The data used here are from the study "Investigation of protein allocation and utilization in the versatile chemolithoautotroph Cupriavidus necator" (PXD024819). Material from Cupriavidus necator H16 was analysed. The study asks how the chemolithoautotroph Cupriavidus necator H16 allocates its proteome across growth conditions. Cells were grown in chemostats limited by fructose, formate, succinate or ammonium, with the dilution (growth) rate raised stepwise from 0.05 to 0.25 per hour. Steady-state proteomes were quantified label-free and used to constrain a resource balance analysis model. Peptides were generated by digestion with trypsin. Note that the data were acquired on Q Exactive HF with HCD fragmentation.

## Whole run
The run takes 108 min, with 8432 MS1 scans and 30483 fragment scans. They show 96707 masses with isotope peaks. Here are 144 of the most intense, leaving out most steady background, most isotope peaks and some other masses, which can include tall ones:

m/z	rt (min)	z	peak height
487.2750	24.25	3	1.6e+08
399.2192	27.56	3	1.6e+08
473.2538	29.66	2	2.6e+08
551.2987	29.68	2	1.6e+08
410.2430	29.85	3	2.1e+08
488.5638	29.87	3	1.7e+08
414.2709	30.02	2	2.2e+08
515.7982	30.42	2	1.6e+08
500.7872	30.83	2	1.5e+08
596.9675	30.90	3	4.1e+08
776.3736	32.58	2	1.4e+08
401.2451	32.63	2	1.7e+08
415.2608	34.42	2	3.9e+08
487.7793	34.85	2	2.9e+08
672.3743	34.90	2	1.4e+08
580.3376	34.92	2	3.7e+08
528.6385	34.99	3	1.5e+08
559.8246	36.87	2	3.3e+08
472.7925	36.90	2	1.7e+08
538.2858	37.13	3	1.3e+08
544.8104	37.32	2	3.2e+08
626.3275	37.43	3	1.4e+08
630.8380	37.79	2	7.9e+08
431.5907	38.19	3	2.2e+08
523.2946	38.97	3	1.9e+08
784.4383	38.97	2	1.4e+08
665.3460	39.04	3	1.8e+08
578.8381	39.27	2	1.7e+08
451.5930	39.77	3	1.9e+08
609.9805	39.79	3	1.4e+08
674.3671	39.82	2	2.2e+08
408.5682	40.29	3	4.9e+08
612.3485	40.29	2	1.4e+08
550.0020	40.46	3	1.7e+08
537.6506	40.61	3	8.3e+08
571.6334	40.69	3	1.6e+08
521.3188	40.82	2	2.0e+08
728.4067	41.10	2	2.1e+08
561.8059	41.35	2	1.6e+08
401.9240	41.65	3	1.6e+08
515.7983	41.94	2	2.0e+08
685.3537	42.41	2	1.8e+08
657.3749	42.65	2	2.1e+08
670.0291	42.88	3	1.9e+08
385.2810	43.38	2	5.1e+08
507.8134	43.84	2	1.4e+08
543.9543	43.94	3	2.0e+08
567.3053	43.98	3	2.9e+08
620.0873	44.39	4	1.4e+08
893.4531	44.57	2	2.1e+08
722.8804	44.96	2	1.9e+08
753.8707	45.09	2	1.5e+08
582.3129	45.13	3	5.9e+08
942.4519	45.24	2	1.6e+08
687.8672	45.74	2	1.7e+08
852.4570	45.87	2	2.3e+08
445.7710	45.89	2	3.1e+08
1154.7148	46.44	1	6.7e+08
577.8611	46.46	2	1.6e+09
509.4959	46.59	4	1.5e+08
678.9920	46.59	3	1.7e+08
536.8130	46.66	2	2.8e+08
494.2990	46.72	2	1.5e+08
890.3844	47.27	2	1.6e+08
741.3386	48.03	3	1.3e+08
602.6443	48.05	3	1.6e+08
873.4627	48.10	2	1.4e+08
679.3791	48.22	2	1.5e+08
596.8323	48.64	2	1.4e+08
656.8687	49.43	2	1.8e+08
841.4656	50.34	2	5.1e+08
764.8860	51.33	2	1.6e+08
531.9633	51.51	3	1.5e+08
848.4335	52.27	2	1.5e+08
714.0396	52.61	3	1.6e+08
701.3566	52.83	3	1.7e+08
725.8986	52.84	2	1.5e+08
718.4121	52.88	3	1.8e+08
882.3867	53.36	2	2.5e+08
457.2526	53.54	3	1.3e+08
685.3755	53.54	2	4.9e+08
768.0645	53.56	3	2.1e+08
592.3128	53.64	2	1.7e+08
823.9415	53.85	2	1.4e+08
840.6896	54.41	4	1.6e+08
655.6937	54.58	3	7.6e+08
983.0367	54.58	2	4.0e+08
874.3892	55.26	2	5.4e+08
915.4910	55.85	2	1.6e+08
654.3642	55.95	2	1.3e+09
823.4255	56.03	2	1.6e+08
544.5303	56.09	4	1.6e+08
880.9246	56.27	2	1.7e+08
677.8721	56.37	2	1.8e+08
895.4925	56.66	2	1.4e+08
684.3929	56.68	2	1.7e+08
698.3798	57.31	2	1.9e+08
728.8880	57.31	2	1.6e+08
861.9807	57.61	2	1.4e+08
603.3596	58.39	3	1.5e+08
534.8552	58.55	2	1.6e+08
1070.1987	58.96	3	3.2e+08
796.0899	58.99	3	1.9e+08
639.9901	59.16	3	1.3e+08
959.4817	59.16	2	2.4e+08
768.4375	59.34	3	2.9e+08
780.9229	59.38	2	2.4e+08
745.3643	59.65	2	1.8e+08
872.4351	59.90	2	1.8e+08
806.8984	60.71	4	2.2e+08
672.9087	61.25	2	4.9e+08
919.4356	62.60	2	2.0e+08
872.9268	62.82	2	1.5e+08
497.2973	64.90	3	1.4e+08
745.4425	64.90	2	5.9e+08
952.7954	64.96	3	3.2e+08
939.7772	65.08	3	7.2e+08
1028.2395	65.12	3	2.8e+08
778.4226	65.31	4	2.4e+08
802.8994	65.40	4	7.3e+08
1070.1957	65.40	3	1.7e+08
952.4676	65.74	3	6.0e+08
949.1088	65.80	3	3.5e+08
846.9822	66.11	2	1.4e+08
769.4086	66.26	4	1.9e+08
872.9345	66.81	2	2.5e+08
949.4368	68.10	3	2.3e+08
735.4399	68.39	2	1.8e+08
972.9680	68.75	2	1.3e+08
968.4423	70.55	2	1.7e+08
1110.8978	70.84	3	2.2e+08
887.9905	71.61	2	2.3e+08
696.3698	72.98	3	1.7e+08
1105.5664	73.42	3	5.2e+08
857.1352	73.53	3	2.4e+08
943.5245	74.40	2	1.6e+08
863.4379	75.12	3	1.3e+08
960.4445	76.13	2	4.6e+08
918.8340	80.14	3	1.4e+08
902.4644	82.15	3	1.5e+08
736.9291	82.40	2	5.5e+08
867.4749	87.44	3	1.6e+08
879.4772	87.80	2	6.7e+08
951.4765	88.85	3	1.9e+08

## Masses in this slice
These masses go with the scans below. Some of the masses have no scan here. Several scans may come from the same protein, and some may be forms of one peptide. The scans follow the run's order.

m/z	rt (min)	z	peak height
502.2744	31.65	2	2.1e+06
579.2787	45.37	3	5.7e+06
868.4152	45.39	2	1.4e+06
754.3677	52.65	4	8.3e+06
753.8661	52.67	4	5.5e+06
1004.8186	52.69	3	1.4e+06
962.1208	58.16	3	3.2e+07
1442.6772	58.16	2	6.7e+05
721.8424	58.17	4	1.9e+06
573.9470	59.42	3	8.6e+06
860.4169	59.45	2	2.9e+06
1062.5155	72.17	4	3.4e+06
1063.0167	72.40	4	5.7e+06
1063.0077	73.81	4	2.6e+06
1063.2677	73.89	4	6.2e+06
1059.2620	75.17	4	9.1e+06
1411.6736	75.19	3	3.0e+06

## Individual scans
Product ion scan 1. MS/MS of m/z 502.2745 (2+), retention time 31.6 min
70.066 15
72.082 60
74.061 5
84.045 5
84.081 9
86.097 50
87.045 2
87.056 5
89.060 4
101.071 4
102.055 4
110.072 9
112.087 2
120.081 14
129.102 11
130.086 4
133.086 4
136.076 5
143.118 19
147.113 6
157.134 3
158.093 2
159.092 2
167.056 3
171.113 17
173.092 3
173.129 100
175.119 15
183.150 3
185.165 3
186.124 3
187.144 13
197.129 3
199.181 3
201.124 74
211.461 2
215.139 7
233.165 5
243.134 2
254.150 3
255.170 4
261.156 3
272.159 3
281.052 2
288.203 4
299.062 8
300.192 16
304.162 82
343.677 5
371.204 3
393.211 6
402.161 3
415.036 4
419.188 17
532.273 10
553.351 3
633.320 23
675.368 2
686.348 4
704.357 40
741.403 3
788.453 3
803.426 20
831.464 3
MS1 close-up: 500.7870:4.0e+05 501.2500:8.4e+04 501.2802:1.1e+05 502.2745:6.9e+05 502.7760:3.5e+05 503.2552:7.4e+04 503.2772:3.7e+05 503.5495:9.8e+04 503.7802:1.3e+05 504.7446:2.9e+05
Marked peaks: 175.119 (y1) | 304.162 (y2) | 419.188 (y3) | 532.273 (y4) | 633.320 (y5) | 704.357 (y6) | 803.426 (y7) | 201.124 (b2) | 300.192 (b3) | 158.093 (y1-NH3) | 402.161 (y3-NH3) | 686.348 (y6-H2O) | 343.677 (y6-H2O²⁺) | 393.211 (y7-H2O²⁺) | 173.129 (a2) | 143.118 (VA-CO internal) | 171.113 (VA internal) | 173.092 (AT internal) | 187.144 (TI-CO internal) | 197.129 (TI-H2O internal) | 215.139 (TI internal) | 254.150 (VAT-H2O internal) | 272.159 (VAT internal) | 72.082 (immonium V) | 74.061 (immonium T) | 84.045 (immonium E-H2O) | 86.097 (immonium L/I) | 102.055 (immonium E) | 112.087 (immonium R-NH3)
Ranking:
1) SLVATIN(deam)ER | 99%

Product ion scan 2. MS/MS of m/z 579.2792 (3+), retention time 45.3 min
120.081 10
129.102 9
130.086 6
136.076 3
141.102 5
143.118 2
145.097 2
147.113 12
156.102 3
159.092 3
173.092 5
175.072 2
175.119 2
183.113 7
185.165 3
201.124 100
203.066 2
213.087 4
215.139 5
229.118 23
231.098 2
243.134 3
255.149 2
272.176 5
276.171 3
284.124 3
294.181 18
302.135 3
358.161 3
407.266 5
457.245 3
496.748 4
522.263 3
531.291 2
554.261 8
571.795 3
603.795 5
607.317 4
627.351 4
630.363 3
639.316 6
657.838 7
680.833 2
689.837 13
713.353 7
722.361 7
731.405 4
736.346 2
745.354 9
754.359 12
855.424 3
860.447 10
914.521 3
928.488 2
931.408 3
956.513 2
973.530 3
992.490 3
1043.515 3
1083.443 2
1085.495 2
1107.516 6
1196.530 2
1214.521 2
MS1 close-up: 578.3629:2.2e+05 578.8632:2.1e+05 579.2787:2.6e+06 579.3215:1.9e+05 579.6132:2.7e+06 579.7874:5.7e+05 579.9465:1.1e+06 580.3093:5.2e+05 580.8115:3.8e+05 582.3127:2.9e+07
Marked peaks: 147.113 (y1) | 294.181 (y2) | 407.266 (y3) | 855.424 (y7) | 992.490 (y8) | 496.748 (y8²⁺) | 1107.516 (y9) | 554.261 (y9²⁺) | 603.795 (y10²⁺) | 639.316 (y11²⁺) | 689.837 (y12²⁺) | 754.359 (y13²⁺) | 229.118 (b2) | 358.161 (b3) | 129.102 (y1-H2O) | 130.086 (y1-NH3) | 276.171 (y2-H2O) | 928.488 (y8-CH4SO) | 1043.515 (y9-CH4SO) | 522.263 (y9-CH4SO²⁺) | 571.795 (y10-CH4SO²⁺) | 607.317 (y11-CH4SO²⁺) | 657.838 (y12-CH4SO²⁺) | 680.833 (y12-H2O²⁺) | 722.361 (y13-CH4SO²⁺) | 745.354 (y13-H2O²⁺) | 201.124 (a2) | 145.097 (TA-CO internal) | 173.092 (TA internal) | 213.087 (ET-H2O internal) | 215.139 (LE-CO internal) | 231.098 (ET internal) | 243.134 (LE internal) | 284.124 (ETA-H2O internal) | 302.135 (ETA internal) | 120.081 (immonium F)
Ranking:
1) DLETAVDHDM(ox)SVLFK | 99%

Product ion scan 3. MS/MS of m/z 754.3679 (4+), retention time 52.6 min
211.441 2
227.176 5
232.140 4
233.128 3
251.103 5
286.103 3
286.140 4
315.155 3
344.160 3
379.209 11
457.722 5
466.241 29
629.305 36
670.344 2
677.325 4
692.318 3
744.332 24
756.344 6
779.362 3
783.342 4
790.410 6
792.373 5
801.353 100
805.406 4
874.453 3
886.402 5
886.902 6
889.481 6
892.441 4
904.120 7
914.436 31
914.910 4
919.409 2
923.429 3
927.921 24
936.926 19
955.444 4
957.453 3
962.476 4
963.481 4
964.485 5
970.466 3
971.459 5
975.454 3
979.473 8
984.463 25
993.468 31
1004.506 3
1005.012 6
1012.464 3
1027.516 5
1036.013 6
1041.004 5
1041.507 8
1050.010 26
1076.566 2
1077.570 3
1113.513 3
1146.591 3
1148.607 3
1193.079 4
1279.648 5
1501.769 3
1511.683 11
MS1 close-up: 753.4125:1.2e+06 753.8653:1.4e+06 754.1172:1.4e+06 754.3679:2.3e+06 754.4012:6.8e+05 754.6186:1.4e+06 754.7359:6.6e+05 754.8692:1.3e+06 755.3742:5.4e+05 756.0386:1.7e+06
Marked peaks: 232.140 (y2) | 379.209 (y3) | 466.241 (y4) | 629.305 (y5) | 315.155 (y5²⁺) | 744.332 (y6) | 801.353 (y7) | 914.436 (y8) | 457.722 (y8²⁺) | 1027.516 (y9) | 1501.769 (y13) | 792.373 (b6) | 955.444 (b7) | 1012.464 (b8) | 1113.513 (b9) | 1511.683 (b13) | 756.344 (b13²⁺) | 886.402 (b15²⁺) | 936.926 (b16²⁺) | 993.468 (b17²⁺) | 1050.010 (b18²⁺) | 783.342 (y7-H2O) | 927.921 (b16-H2O²⁺) | 984.463 (b17-H2O²⁺) | 1041.004 (b18-H2O²⁺) | 1041.507 (b18-NH3²⁺) | 227.176 (LL internal) | 251.103 (YS internal) | 286.140 (IGD internal) | 886.902 (b15²⁺+i)
Ranking:
1) KIYEEEYGTFGGHPYTLLIGDYSFGR picked at isotope +2 | 99%

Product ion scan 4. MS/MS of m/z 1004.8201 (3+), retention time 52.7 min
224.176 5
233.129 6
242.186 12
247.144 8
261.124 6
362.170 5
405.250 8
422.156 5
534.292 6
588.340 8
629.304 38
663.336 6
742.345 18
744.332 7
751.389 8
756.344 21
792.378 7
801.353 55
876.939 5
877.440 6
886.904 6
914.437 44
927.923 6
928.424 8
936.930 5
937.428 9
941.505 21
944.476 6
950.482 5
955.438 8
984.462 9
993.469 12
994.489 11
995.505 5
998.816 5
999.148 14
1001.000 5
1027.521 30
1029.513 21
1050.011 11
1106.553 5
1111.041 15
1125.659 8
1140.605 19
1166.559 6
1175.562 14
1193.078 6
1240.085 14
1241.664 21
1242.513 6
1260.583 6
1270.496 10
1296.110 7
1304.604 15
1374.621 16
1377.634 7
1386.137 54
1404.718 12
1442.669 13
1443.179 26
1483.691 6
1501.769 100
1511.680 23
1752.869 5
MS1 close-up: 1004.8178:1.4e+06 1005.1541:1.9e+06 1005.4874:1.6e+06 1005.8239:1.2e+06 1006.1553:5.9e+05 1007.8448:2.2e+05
Marked peaks: 629.304 (y5) | 744.332 (y6) | 801.353 (y7) | 914.437 (y8) | 1027.521 (y9) | 1140.605 (y10) | 1241.664 (y11) | 1404.718 (y12) | 1501.769 (y13) | 751.389 (y13²⁺) | 1752.869 (y16) | 876.939 (y16²⁺) | 950.482 (y17²⁺) | 1001.000 (y18²⁺) | 1029.513 (y19²⁺) | 1111.041 (y20²⁺) | 1175.562 (y21²⁺) | 1240.085 (y22²⁺) | 1304.604 (y23²⁺) | 1386.137 (y24²⁺) | 1442.669 (y25²⁺) | 242.186 (b2) | 405.250 (b3) | 534.292 (b4) | 663.336 (b5) | 792.378 (b6) | 955.438 (b7) | 1260.583 (b10) | 1374.621 (b12) | 1511.680 (b13) | 756.344 (b13²⁺) | 936.930 (b16²⁺) | 993.469 (b17²⁺) | 1050.011 (b18²⁺) | 1106.553 (b19²⁺) | 1166.559 (y21-H2O²⁺) | 1377.634 (y24-NH3²⁺) | 224.176 (b2-H2O) | 937.428 (b7-H2O) | 927.923 (b16-H2O²⁺) | 984.462 (b17-H2O²⁺) | 1483.691 (a13) | 998.816 (precursor-H2O³⁺) | 999.148 (precursor-NH3³⁺) | 233.129 (PY-CO internal) | 261.124 (PY internal) | 362.170 (PYT internal) | 422.156 (YEE internal) | 588.340 (PYTLL internal) | 877.440 (y16²⁺+i) | 928.424 (b16-H2O²⁺+i) | 1443.179 (y25²⁺+i)
Ranking:
1) KIYEEEYGTFGGHPYTLLIGDYSFGR | 99%

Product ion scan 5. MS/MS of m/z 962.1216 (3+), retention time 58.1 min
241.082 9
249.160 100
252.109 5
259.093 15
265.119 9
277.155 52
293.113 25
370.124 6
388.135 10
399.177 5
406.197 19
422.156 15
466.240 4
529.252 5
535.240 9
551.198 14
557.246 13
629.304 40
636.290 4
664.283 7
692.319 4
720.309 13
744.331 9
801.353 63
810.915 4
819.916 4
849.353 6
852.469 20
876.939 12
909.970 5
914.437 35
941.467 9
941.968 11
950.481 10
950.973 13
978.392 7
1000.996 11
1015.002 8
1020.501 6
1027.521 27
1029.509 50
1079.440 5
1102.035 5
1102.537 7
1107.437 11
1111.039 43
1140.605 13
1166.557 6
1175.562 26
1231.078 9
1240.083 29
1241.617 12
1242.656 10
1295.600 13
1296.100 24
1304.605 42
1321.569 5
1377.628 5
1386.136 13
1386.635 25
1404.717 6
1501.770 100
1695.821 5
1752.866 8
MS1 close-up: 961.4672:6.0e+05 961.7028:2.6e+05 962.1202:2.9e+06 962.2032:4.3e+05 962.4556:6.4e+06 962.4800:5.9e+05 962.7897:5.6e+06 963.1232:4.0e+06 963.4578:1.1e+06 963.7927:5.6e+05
Compared with scan 4, the neutral mass is about 128.10 Da lighter. Shared peaks include that scan's y17²⁺, y18²⁺, y19²⁺, y20²⁺, y21²⁺, y22²⁺, y23²⁺ and y24²⁺. Shifted by that mass: that scan's b3 to 277.155 (b2 here), b4 to 406.197 (b3 here), b5 to 535.240 (b4 here), b6 to 664.283 (b5 here).
Marked peaks: 466.240 (y4) | 629.304 (y5) | 744.331 (y6) | 801.353 (y7) | 914.437 (y8) | 1027.521 (y9) | 1140.605 (y10) | 1404.717 (y12) | 1501.770 (y13) | 819.916 (y14²⁺) | 1752.866 (y16) | 876.939 (y16²⁺) | 950.481 (y17²⁺) | 1000.996 (y18²⁺) | 1029.509 (y19²⁺) | 1111.039 (y20²⁺) | 1175.562 (y21²⁺) | 1240.083 (y22²⁺) | 1304.605 (y23²⁺) | 1386.136 (y24²⁺) | 277.155 (b2) | 406.197 (b3) | 535.240 (b4) | 664.283 (b5) | 810.915 (y14-H2O²⁺) | 941.467 (y17-H2O²⁺) | 941.968 (y17-NH3²⁺) | 1020.501 (y19-H2O²⁺) | 1102.035 (y20-H2O²⁺) | 1166.557 (y21-H2O²⁺) | 1231.078 (y22-H2O²⁺) | 1295.600 (y23-H2O²⁺) | 1296.100 (y23-NH3²⁺) | 1377.628 (y24-NH3²⁺) | 249.160 (a2) | 636.290 (a5) | 241.082 (EE-H2O internal) | 252.109 (GGH internal) | 259.093 (EE internal) | 265.119 (YT internal) | 293.113 (YE internal) | 370.124 (EEE-H2O internal) | 388.135 (EEE internal) | 399.177 (FGGH internal) | 422.156 (YEE internal) | 551.198 (YEEE internal) | 1102.537 (y20-H2O²⁺+i) | 1386.635 (y24²⁺+i)
Ranking:
1) IYEEEYGTFGGHPYTLLIGDYSFGR | 99%

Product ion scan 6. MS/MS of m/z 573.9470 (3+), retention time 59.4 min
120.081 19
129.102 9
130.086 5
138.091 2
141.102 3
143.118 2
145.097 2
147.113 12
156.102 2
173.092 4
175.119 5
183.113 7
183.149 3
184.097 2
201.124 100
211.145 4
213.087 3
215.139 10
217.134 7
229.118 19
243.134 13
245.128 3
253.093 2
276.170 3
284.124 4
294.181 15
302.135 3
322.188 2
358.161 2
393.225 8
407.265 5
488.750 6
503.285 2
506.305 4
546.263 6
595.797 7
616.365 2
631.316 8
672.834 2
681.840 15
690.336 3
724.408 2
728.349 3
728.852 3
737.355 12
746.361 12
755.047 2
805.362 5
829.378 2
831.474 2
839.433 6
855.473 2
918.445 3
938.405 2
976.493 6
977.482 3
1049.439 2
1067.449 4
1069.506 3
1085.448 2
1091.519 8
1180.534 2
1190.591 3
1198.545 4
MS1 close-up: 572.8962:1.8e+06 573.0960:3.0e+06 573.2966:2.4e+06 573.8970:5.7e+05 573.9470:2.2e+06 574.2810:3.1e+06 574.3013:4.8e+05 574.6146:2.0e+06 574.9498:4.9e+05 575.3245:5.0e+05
Compared with scan 2, this peptide measures about 16.00 Da lighter. The peaks in common include that scan's b2, b3, y1, y2 and y3. Moved by the same mass, divided by the ion's charge: scan 2's y7 to 839.433, y8 to 976.493, y8²⁺ to 488.750, y9 to 1091.519, y9²⁺ to 546.263.
Marked peaks: 147.113 (y1) | 294.181 (y2) | 407.265 (y3) | 724.408 (y6) | 839.433 (y7) | 976.493 (y8) | 488.750 (y8²⁺) | 1091.519 (y9) | 546.263 (y9²⁺) | 1190.591 (y10) | 595.797 (y10²⁺) | 631.316 (y11²⁺) | 681.840 (y12²⁺) | 746.361 (y13²⁺) | 229.118 (b2) | 358.161 (b3) | 129.102 (y1-H2O) | 130.086 (y1-NH3) | 276.170 (y2-H2O) | 672.834 (y12-H2O²⁺) | 737.355 (y13-H2O²⁺) | 201.124 (a2) | 145.097 (TA-CO internal) | 173.092 (TA internal) | 215.139 (LE-CO internal) | 243.134 (LE internal) | 253.093 (DH internal) | 284.124 (ETA-H2O internal) | 302.135 (ETA internal) | 120.081 (immonium F)
Ranking:
1) DLETAVDHDMSVLFK | 99%

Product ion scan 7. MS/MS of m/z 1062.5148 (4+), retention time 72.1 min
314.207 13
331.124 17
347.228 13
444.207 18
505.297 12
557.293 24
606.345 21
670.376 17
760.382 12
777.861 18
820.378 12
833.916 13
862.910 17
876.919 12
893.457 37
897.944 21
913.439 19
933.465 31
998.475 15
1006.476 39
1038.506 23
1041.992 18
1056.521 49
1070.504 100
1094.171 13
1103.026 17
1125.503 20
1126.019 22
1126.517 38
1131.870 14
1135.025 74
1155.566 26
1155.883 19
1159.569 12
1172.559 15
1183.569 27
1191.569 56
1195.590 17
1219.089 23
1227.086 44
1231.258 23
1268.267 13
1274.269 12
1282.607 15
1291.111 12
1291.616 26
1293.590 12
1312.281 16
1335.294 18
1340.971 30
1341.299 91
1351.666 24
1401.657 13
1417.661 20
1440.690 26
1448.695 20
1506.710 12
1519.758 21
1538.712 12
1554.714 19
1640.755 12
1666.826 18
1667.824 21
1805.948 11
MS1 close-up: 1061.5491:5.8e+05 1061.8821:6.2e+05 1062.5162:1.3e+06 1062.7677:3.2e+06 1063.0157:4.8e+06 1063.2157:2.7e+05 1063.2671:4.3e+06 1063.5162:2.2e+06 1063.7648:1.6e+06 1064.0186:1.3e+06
Marked peaks: 347.228 (y3) | 505.297 (y5) | 606.345 (y6) | 893.457 (y9) | 1056.521 (y10) | 1417.661 (y13) | 1554.714 (y14) | 777.861 (y14²⁺) | 862.910 (y16²⁺) | 913.439 (y17²⁺) | 1006.476 (y18²⁺) | 1041.992 (y19²⁺) | 1070.504 (y20²⁺) | 1135.025 (y21²⁺) | 1191.569 (y22²⁺) | 1227.086 (y23²⁺) | 1291.111 (y24²⁺) | 1340.971 (y37³⁺) | 314.207 (b3) | 557.293 (b5) | 670.376 (b6) | 1351.666 (b12) | 1519.758 (b14) | 760.382 (b14²⁺) | 1666.826 (b15) | 833.916 (b15²⁺) | 897.944 (b16²⁺) | 933.465 (b17²⁺) | 1038.506 (y10-H2O) | 1103.026 (y21-CH4SO²⁺) | 1126.019 (y21-H2O²⁺) | 1126.517 (y21-NH3²⁺) | 1159.569 (y22-CH4SO²⁺) | 1282.607 (y24-NH3²⁺) | 331.124 (SDQ internal) | 444.207 (LSDQ internal) | 1291.616 (y24²⁺+i) | 1341.299 (y37³⁺+i) | 1667.824 (b15+i)
Ranking:
1) LLSDQLNAIMHDPAFQALEGAWTGLHDM(ox)VYGTETGTSLK | 99%

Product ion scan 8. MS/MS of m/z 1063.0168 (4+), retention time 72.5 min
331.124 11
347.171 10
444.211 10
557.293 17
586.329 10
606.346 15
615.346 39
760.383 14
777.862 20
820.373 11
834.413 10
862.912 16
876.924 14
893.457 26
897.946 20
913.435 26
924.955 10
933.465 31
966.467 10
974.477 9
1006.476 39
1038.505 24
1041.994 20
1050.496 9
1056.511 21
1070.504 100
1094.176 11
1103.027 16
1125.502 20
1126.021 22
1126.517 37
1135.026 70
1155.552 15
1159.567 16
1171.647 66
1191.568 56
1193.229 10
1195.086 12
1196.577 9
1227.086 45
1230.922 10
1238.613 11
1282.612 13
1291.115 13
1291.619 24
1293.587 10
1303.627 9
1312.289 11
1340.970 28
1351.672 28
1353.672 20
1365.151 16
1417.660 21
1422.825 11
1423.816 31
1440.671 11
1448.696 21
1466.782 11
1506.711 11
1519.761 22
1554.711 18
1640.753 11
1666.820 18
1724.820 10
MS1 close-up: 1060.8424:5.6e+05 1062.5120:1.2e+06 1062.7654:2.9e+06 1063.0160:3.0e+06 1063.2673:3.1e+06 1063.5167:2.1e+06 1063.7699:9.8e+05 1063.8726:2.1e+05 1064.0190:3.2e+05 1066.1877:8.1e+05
Marked peaks: 606.346 (y6) | 893.457 (y9) | 1056.511 (y10) | 1417.660 (y13) | 1554.711 (y14) | 777.862 (y14²⁺) | 1724.820 (y16) | 862.912 (y16²⁺) | 913.435 (y17²⁺) | 1006.476 (y18²⁺) | 1041.994 (y19²⁺) | 1070.504 (y20²⁺) | 1135.026 (y21²⁺) | 1191.568 (y22²⁺) | 1227.086 (y23²⁺) | 1291.115 (y24²⁺) | 1193.229 (y33³⁺) | 1230.922 (y34³⁺) | 1340.970 (y37³⁺) | 557.293 (b5) | 1351.672 (b12) | 1519.761 (b14) | 760.383 (b14²⁺) | 1666.820 (b15) | 897.946 (b16²⁺) | 933.465 (b17²⁺) | 1038.505 (y10-H2O) | 974.477 (y18-CH4SO²⁺) | 1103.027 (y21-CH4SO²⁺) | 1126.021 (y21-H2O²⁺) | 1126.517 (y21-NH3²⁺) | 1159.567 (y22-CH4SO²⁺) | 1195.086 (y23-CH4SO²⁺) | 1282.612 (y24-NH3²⁺) | 924.955 (b17-NH3²⁺) | 331.124 (SDQ internal) | 347.171 (AFQ internal) | 444.211 (LSDQ internal) | 1291.619 (y24²⁺+i)
Ranking:
1) LLSDQLNAIMHDPAFQALEGAWTGLHDM(ox)VYGTETGTSLK picked at isotope +2 | 99%

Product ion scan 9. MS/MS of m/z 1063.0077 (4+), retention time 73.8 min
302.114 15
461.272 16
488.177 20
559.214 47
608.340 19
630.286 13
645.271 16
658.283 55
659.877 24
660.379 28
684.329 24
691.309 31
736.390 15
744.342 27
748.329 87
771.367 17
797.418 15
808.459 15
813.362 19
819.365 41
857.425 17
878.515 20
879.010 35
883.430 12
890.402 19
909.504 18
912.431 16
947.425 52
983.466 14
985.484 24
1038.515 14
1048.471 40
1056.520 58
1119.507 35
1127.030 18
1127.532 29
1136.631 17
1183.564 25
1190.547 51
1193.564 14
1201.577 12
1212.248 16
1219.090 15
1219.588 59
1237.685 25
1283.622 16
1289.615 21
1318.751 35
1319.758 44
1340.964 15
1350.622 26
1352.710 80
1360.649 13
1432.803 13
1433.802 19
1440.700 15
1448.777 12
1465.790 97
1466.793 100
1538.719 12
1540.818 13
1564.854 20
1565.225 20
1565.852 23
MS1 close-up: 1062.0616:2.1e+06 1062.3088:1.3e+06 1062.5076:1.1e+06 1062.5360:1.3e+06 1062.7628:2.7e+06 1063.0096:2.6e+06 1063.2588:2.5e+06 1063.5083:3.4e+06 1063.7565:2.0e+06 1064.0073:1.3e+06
Marked peaks: 1056.520 (y10) | 1538.719 (y14) | 1127.030 (y21²⁺) | 1183.564 (y22²⁺) | 1219.090 (y23²⁺) | 1440.700 (y27²⁺) | 1193.564 (y33³⁺) | 857.425 (b8) | 1127.532 (b21²⁺) | 1038.515 (y10-H2O)
Ranking:
1) LLSDQ(deam)LN(deam)AIM(ox)HDPAFQALEGAWTGLHDMVYGTETGTSLK | 75%
Likely co-fragmented peptide: ESAEVEVLQAYMPAALSDEEVAAEVQQAVAATGAAGPQDM(ox)GK, charge 4, m/z 1062.75; its peaks: 645.271 (b6) | 691.309 (y6) | 744.342 (b7) | 748.329 (y7) | 819.365 (y8) | 890.402 (y9) | 947.425 (y10) | 985.484 (b9) | 1048.471 (y11) | 1119.507 (y12) | 1190.547 (y13) | 1219.588 (b11) | 1289.615 (y14) | 1350.622 (b12) | 1360.649 (y15)

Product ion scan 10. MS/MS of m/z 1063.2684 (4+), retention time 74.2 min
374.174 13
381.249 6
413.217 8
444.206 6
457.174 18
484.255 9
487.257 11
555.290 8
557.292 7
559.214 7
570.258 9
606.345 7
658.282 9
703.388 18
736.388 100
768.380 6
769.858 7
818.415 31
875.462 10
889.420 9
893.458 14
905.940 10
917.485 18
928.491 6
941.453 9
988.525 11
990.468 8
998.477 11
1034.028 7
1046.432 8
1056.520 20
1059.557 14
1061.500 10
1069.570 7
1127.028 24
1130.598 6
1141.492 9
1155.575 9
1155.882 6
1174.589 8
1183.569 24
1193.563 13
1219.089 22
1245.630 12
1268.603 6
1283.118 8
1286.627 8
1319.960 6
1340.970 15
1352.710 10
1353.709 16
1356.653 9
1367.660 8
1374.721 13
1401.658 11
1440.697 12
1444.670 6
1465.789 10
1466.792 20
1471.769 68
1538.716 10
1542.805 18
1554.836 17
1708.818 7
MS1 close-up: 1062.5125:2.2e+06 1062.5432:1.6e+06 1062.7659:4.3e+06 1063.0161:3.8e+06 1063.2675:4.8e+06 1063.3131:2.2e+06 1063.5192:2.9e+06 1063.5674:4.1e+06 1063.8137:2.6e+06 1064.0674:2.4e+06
Marked peaks: 606.345 (y6) | 893.458 (y9) | 1056.520 (y10) | 1286.627 (y12) | 1401.658 (y13) | 1538.716 (y14) | 769.858 (y14²⁺) | 1708.818 (y16) | 998.477 (y18²⁺) | 1127.028 (y21²⁺) | 1183.569 (y22²⁺) | 1219.089 (y23²⁺) | 1283.118 (y24²⁺) | 1356.653 (y25²⁺) | 1440.697 (y27²⁺) | 1340.970 (y37³⁺) | 557.292 (b5) | 1367.660 (b12) | 768.380 (b14²⁺) | 905.940 (b16²⁺) | 941.453 (b17²⁺) | 444.206 (LSDQ internal)
Ranking:
1) LLSDQLNAIM(ox)HDPAFQALEGAWTGLHDMVYGTETGTSLK picked at isotope +3 | 90%

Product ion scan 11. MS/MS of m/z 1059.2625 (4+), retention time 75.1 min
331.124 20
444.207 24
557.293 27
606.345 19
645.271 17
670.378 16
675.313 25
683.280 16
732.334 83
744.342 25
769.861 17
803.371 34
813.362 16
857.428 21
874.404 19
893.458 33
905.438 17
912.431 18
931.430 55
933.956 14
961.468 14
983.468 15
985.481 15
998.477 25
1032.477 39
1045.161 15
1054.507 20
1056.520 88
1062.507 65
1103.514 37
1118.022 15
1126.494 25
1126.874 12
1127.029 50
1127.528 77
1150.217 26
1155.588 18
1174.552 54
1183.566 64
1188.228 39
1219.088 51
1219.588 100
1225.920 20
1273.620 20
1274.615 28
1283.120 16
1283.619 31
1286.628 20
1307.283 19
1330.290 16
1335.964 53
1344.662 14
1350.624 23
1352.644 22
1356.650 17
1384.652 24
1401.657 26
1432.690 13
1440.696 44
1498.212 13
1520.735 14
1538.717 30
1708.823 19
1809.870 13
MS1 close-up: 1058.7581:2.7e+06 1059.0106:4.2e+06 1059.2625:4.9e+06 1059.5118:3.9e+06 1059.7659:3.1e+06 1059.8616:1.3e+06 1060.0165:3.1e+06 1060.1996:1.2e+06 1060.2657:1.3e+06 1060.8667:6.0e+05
Marked peaks: 606.345 (y6) | 893.458 (y9) | 1056.520 (y10) | 1155.588 (y11) | 1286.628 (y12) | 1401.657 (y13) | 1538.717 (y14) | 769.861 (y14²⁺) | 1708.823 (y16) | 1809.870 (y17) | 905.438 (y17²⁺) | 998.477 (y18²⁺) | 1062.507 (y20²⁺) | 1127.029 (y21²⁺) | 1183.566 (y22²⁺) | 1219.088 (y23²⁺) | 1283.120 (y24²⁺) | 1356.650 (y25²⁺) | 1440.696 (y27²⁺) | 1498.212 (y28²⁺) | 1188.228 (y33³⁺) | 1225.920 (y34³⁺) | 1335.964 (y37³⁺) | 557.293 (b5) | 670.378 (b6) | 1352.644 (b12) | 1520.735 (b14) | 933.956 (b17²⁺) | 1118.022 (y21-H2O²⁺) | 1274.615 (y24-NH3²⁺) | 1432.690 (b13-NH3) | 1054.507 (precursor-NH3⁴⁺) | 331.124 (SDQ internal) | 444.207 (LSDQ internal) | 1127.528 (y21²⁺+i) | 1219.588 (y23²⁺+i) | 1283.619 (y24²⁺+i)
Ranking:
1) LLSDQLN(deam)AIMHDPAFQALEGAWTGLHDMVYGTETGTSLK picked at isotope +2 | 90%

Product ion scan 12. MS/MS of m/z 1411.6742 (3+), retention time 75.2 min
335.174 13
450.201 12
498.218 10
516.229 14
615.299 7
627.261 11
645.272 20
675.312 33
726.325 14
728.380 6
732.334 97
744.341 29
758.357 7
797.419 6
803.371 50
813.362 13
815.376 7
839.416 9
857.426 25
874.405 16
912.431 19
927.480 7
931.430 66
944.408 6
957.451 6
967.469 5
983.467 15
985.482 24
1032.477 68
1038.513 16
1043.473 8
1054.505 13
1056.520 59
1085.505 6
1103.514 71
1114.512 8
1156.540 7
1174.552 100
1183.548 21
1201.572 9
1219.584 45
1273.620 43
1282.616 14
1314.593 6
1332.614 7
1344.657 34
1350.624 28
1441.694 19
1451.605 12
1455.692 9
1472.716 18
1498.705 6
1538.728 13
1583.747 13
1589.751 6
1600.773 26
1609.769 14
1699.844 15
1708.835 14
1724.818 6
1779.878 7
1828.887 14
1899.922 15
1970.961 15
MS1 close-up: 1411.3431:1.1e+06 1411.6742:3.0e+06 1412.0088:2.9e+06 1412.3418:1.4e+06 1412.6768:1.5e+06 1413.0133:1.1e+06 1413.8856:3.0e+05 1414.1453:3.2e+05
Marked peaks: 335.174 (y3) | 450.201 (y4) | 675.312 (y6) | 732.334 (y7) | 803.371 (y8) | 874.405 (y9) | 931.430 (y10) | 1032.477 (y11) | 1103.514 (y12) | 1174.552 (y13) | 1273.620 (y14) | 1344.657 (y15) | 1472.716 (y16) | 1600.773 (y17) | 1699.844 (y18) | 1828.887 (y19) | 1899.922 (y20) | 1970.961 (y21) | 1441.694 (y30²⁺) | 516.229 (b5) | 645.272 (b6) | 744.341 (b7) | 857.426 (b8) | 985.482 (b9) | 1056.520 (b10) | 1219.584 (b11) | 1350.624 (b12) | 1589.751 (b15) | 1085.505 (y12-H2O) | 1156.540 (y13-H2O) | 1455.692 (y16-NH3) | 1583.747 (y17-NH3) | 1498.705 (y31-NH3²⁺) | 498.218 (b5-H2O) | 627.261 (b6-H2O) | 726.325 (b7-H2O) | 839.416 (b8-H2O) | 967.469 (b9-H2O) | 1038.513 (b10-H2O) | 1201.572 (b11-H2O) | 1332.614 (b12-H2O)
Ranking:
1) ESAEVEVLQAYMPAALSDEEVAAEVQQAVAATGAAGPQDMGK picked at isotope +1 | 90%

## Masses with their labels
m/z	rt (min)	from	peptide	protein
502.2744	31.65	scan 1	SLVATIN(deam)ER	tssC
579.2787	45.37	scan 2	DLETAVDHDM(ox)SVLFK	tssC
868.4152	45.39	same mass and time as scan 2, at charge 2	DLETAVDHDM(ox)SVLFK	tssC
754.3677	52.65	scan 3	KIYEEEYGTFGGHPYTLLIGDYSFGR picked at isotope +2	tssC
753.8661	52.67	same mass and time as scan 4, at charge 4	KIYEEEYGTFGGHPYTLLIGDYSFGR	tssC
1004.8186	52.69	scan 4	KIYEEEYGTFGGHPYTLLIGDYSFGR	tssC
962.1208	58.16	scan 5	IYEEEYGTFGGHPYTLLIGDYSFGR	tssC
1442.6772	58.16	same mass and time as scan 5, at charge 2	IYEEEYGTFGGHPYTLLIGDYSFGR	tssC
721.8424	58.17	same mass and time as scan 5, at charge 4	IYEEEYGTFGGHPYTLLIGDYSFGR	tssC
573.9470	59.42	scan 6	DLETAVDHDMSVLFK	tssC
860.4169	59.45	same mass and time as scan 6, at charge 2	DLETAVDHDMSVLFK	tssC
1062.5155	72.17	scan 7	LLSDQLNAIMHDPAFQALEGAWTGLHDM(ox)VYGTETGTSLK	tssC
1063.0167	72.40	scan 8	LLSDQLNAIMHDPAFQALEGAWTGLHDM(ox)VYGTETGTSLK picked at isotope +2	tssC
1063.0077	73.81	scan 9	LLSDQ(deam)LN(deam)AIM(ox)HDPAFQALEGAWTGLHDMVYGTETGTSLK (uncertain)	tssC, if the peptide is right
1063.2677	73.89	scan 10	LLSDQLNAIM(ox)HDPAFQALEGAWTGLHDMVYGTETGTSLK picked at isotope +3	tssC
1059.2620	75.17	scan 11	LLSDQLN(deam)AIMHDPAFQALEGAWTGLHDMVYGTETGTSLK picked at isotope +2	tssC
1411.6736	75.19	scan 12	ESAEVEVLQAYMPAALSDEEVAAEVQQAVAATGAAGPQDMGK picked at isotope +1	-

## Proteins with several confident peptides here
- Scans 1, 2, 3, 4, 5, 6, 7, 8, 10 and 11: 5 peptides of Type VI secretion system contractile sheath large subunit (tssC, Q0JYF9). These scans cover residues 71-79, 86-124 and 138-178 of its 503 residues. Scan 9 may belong here too.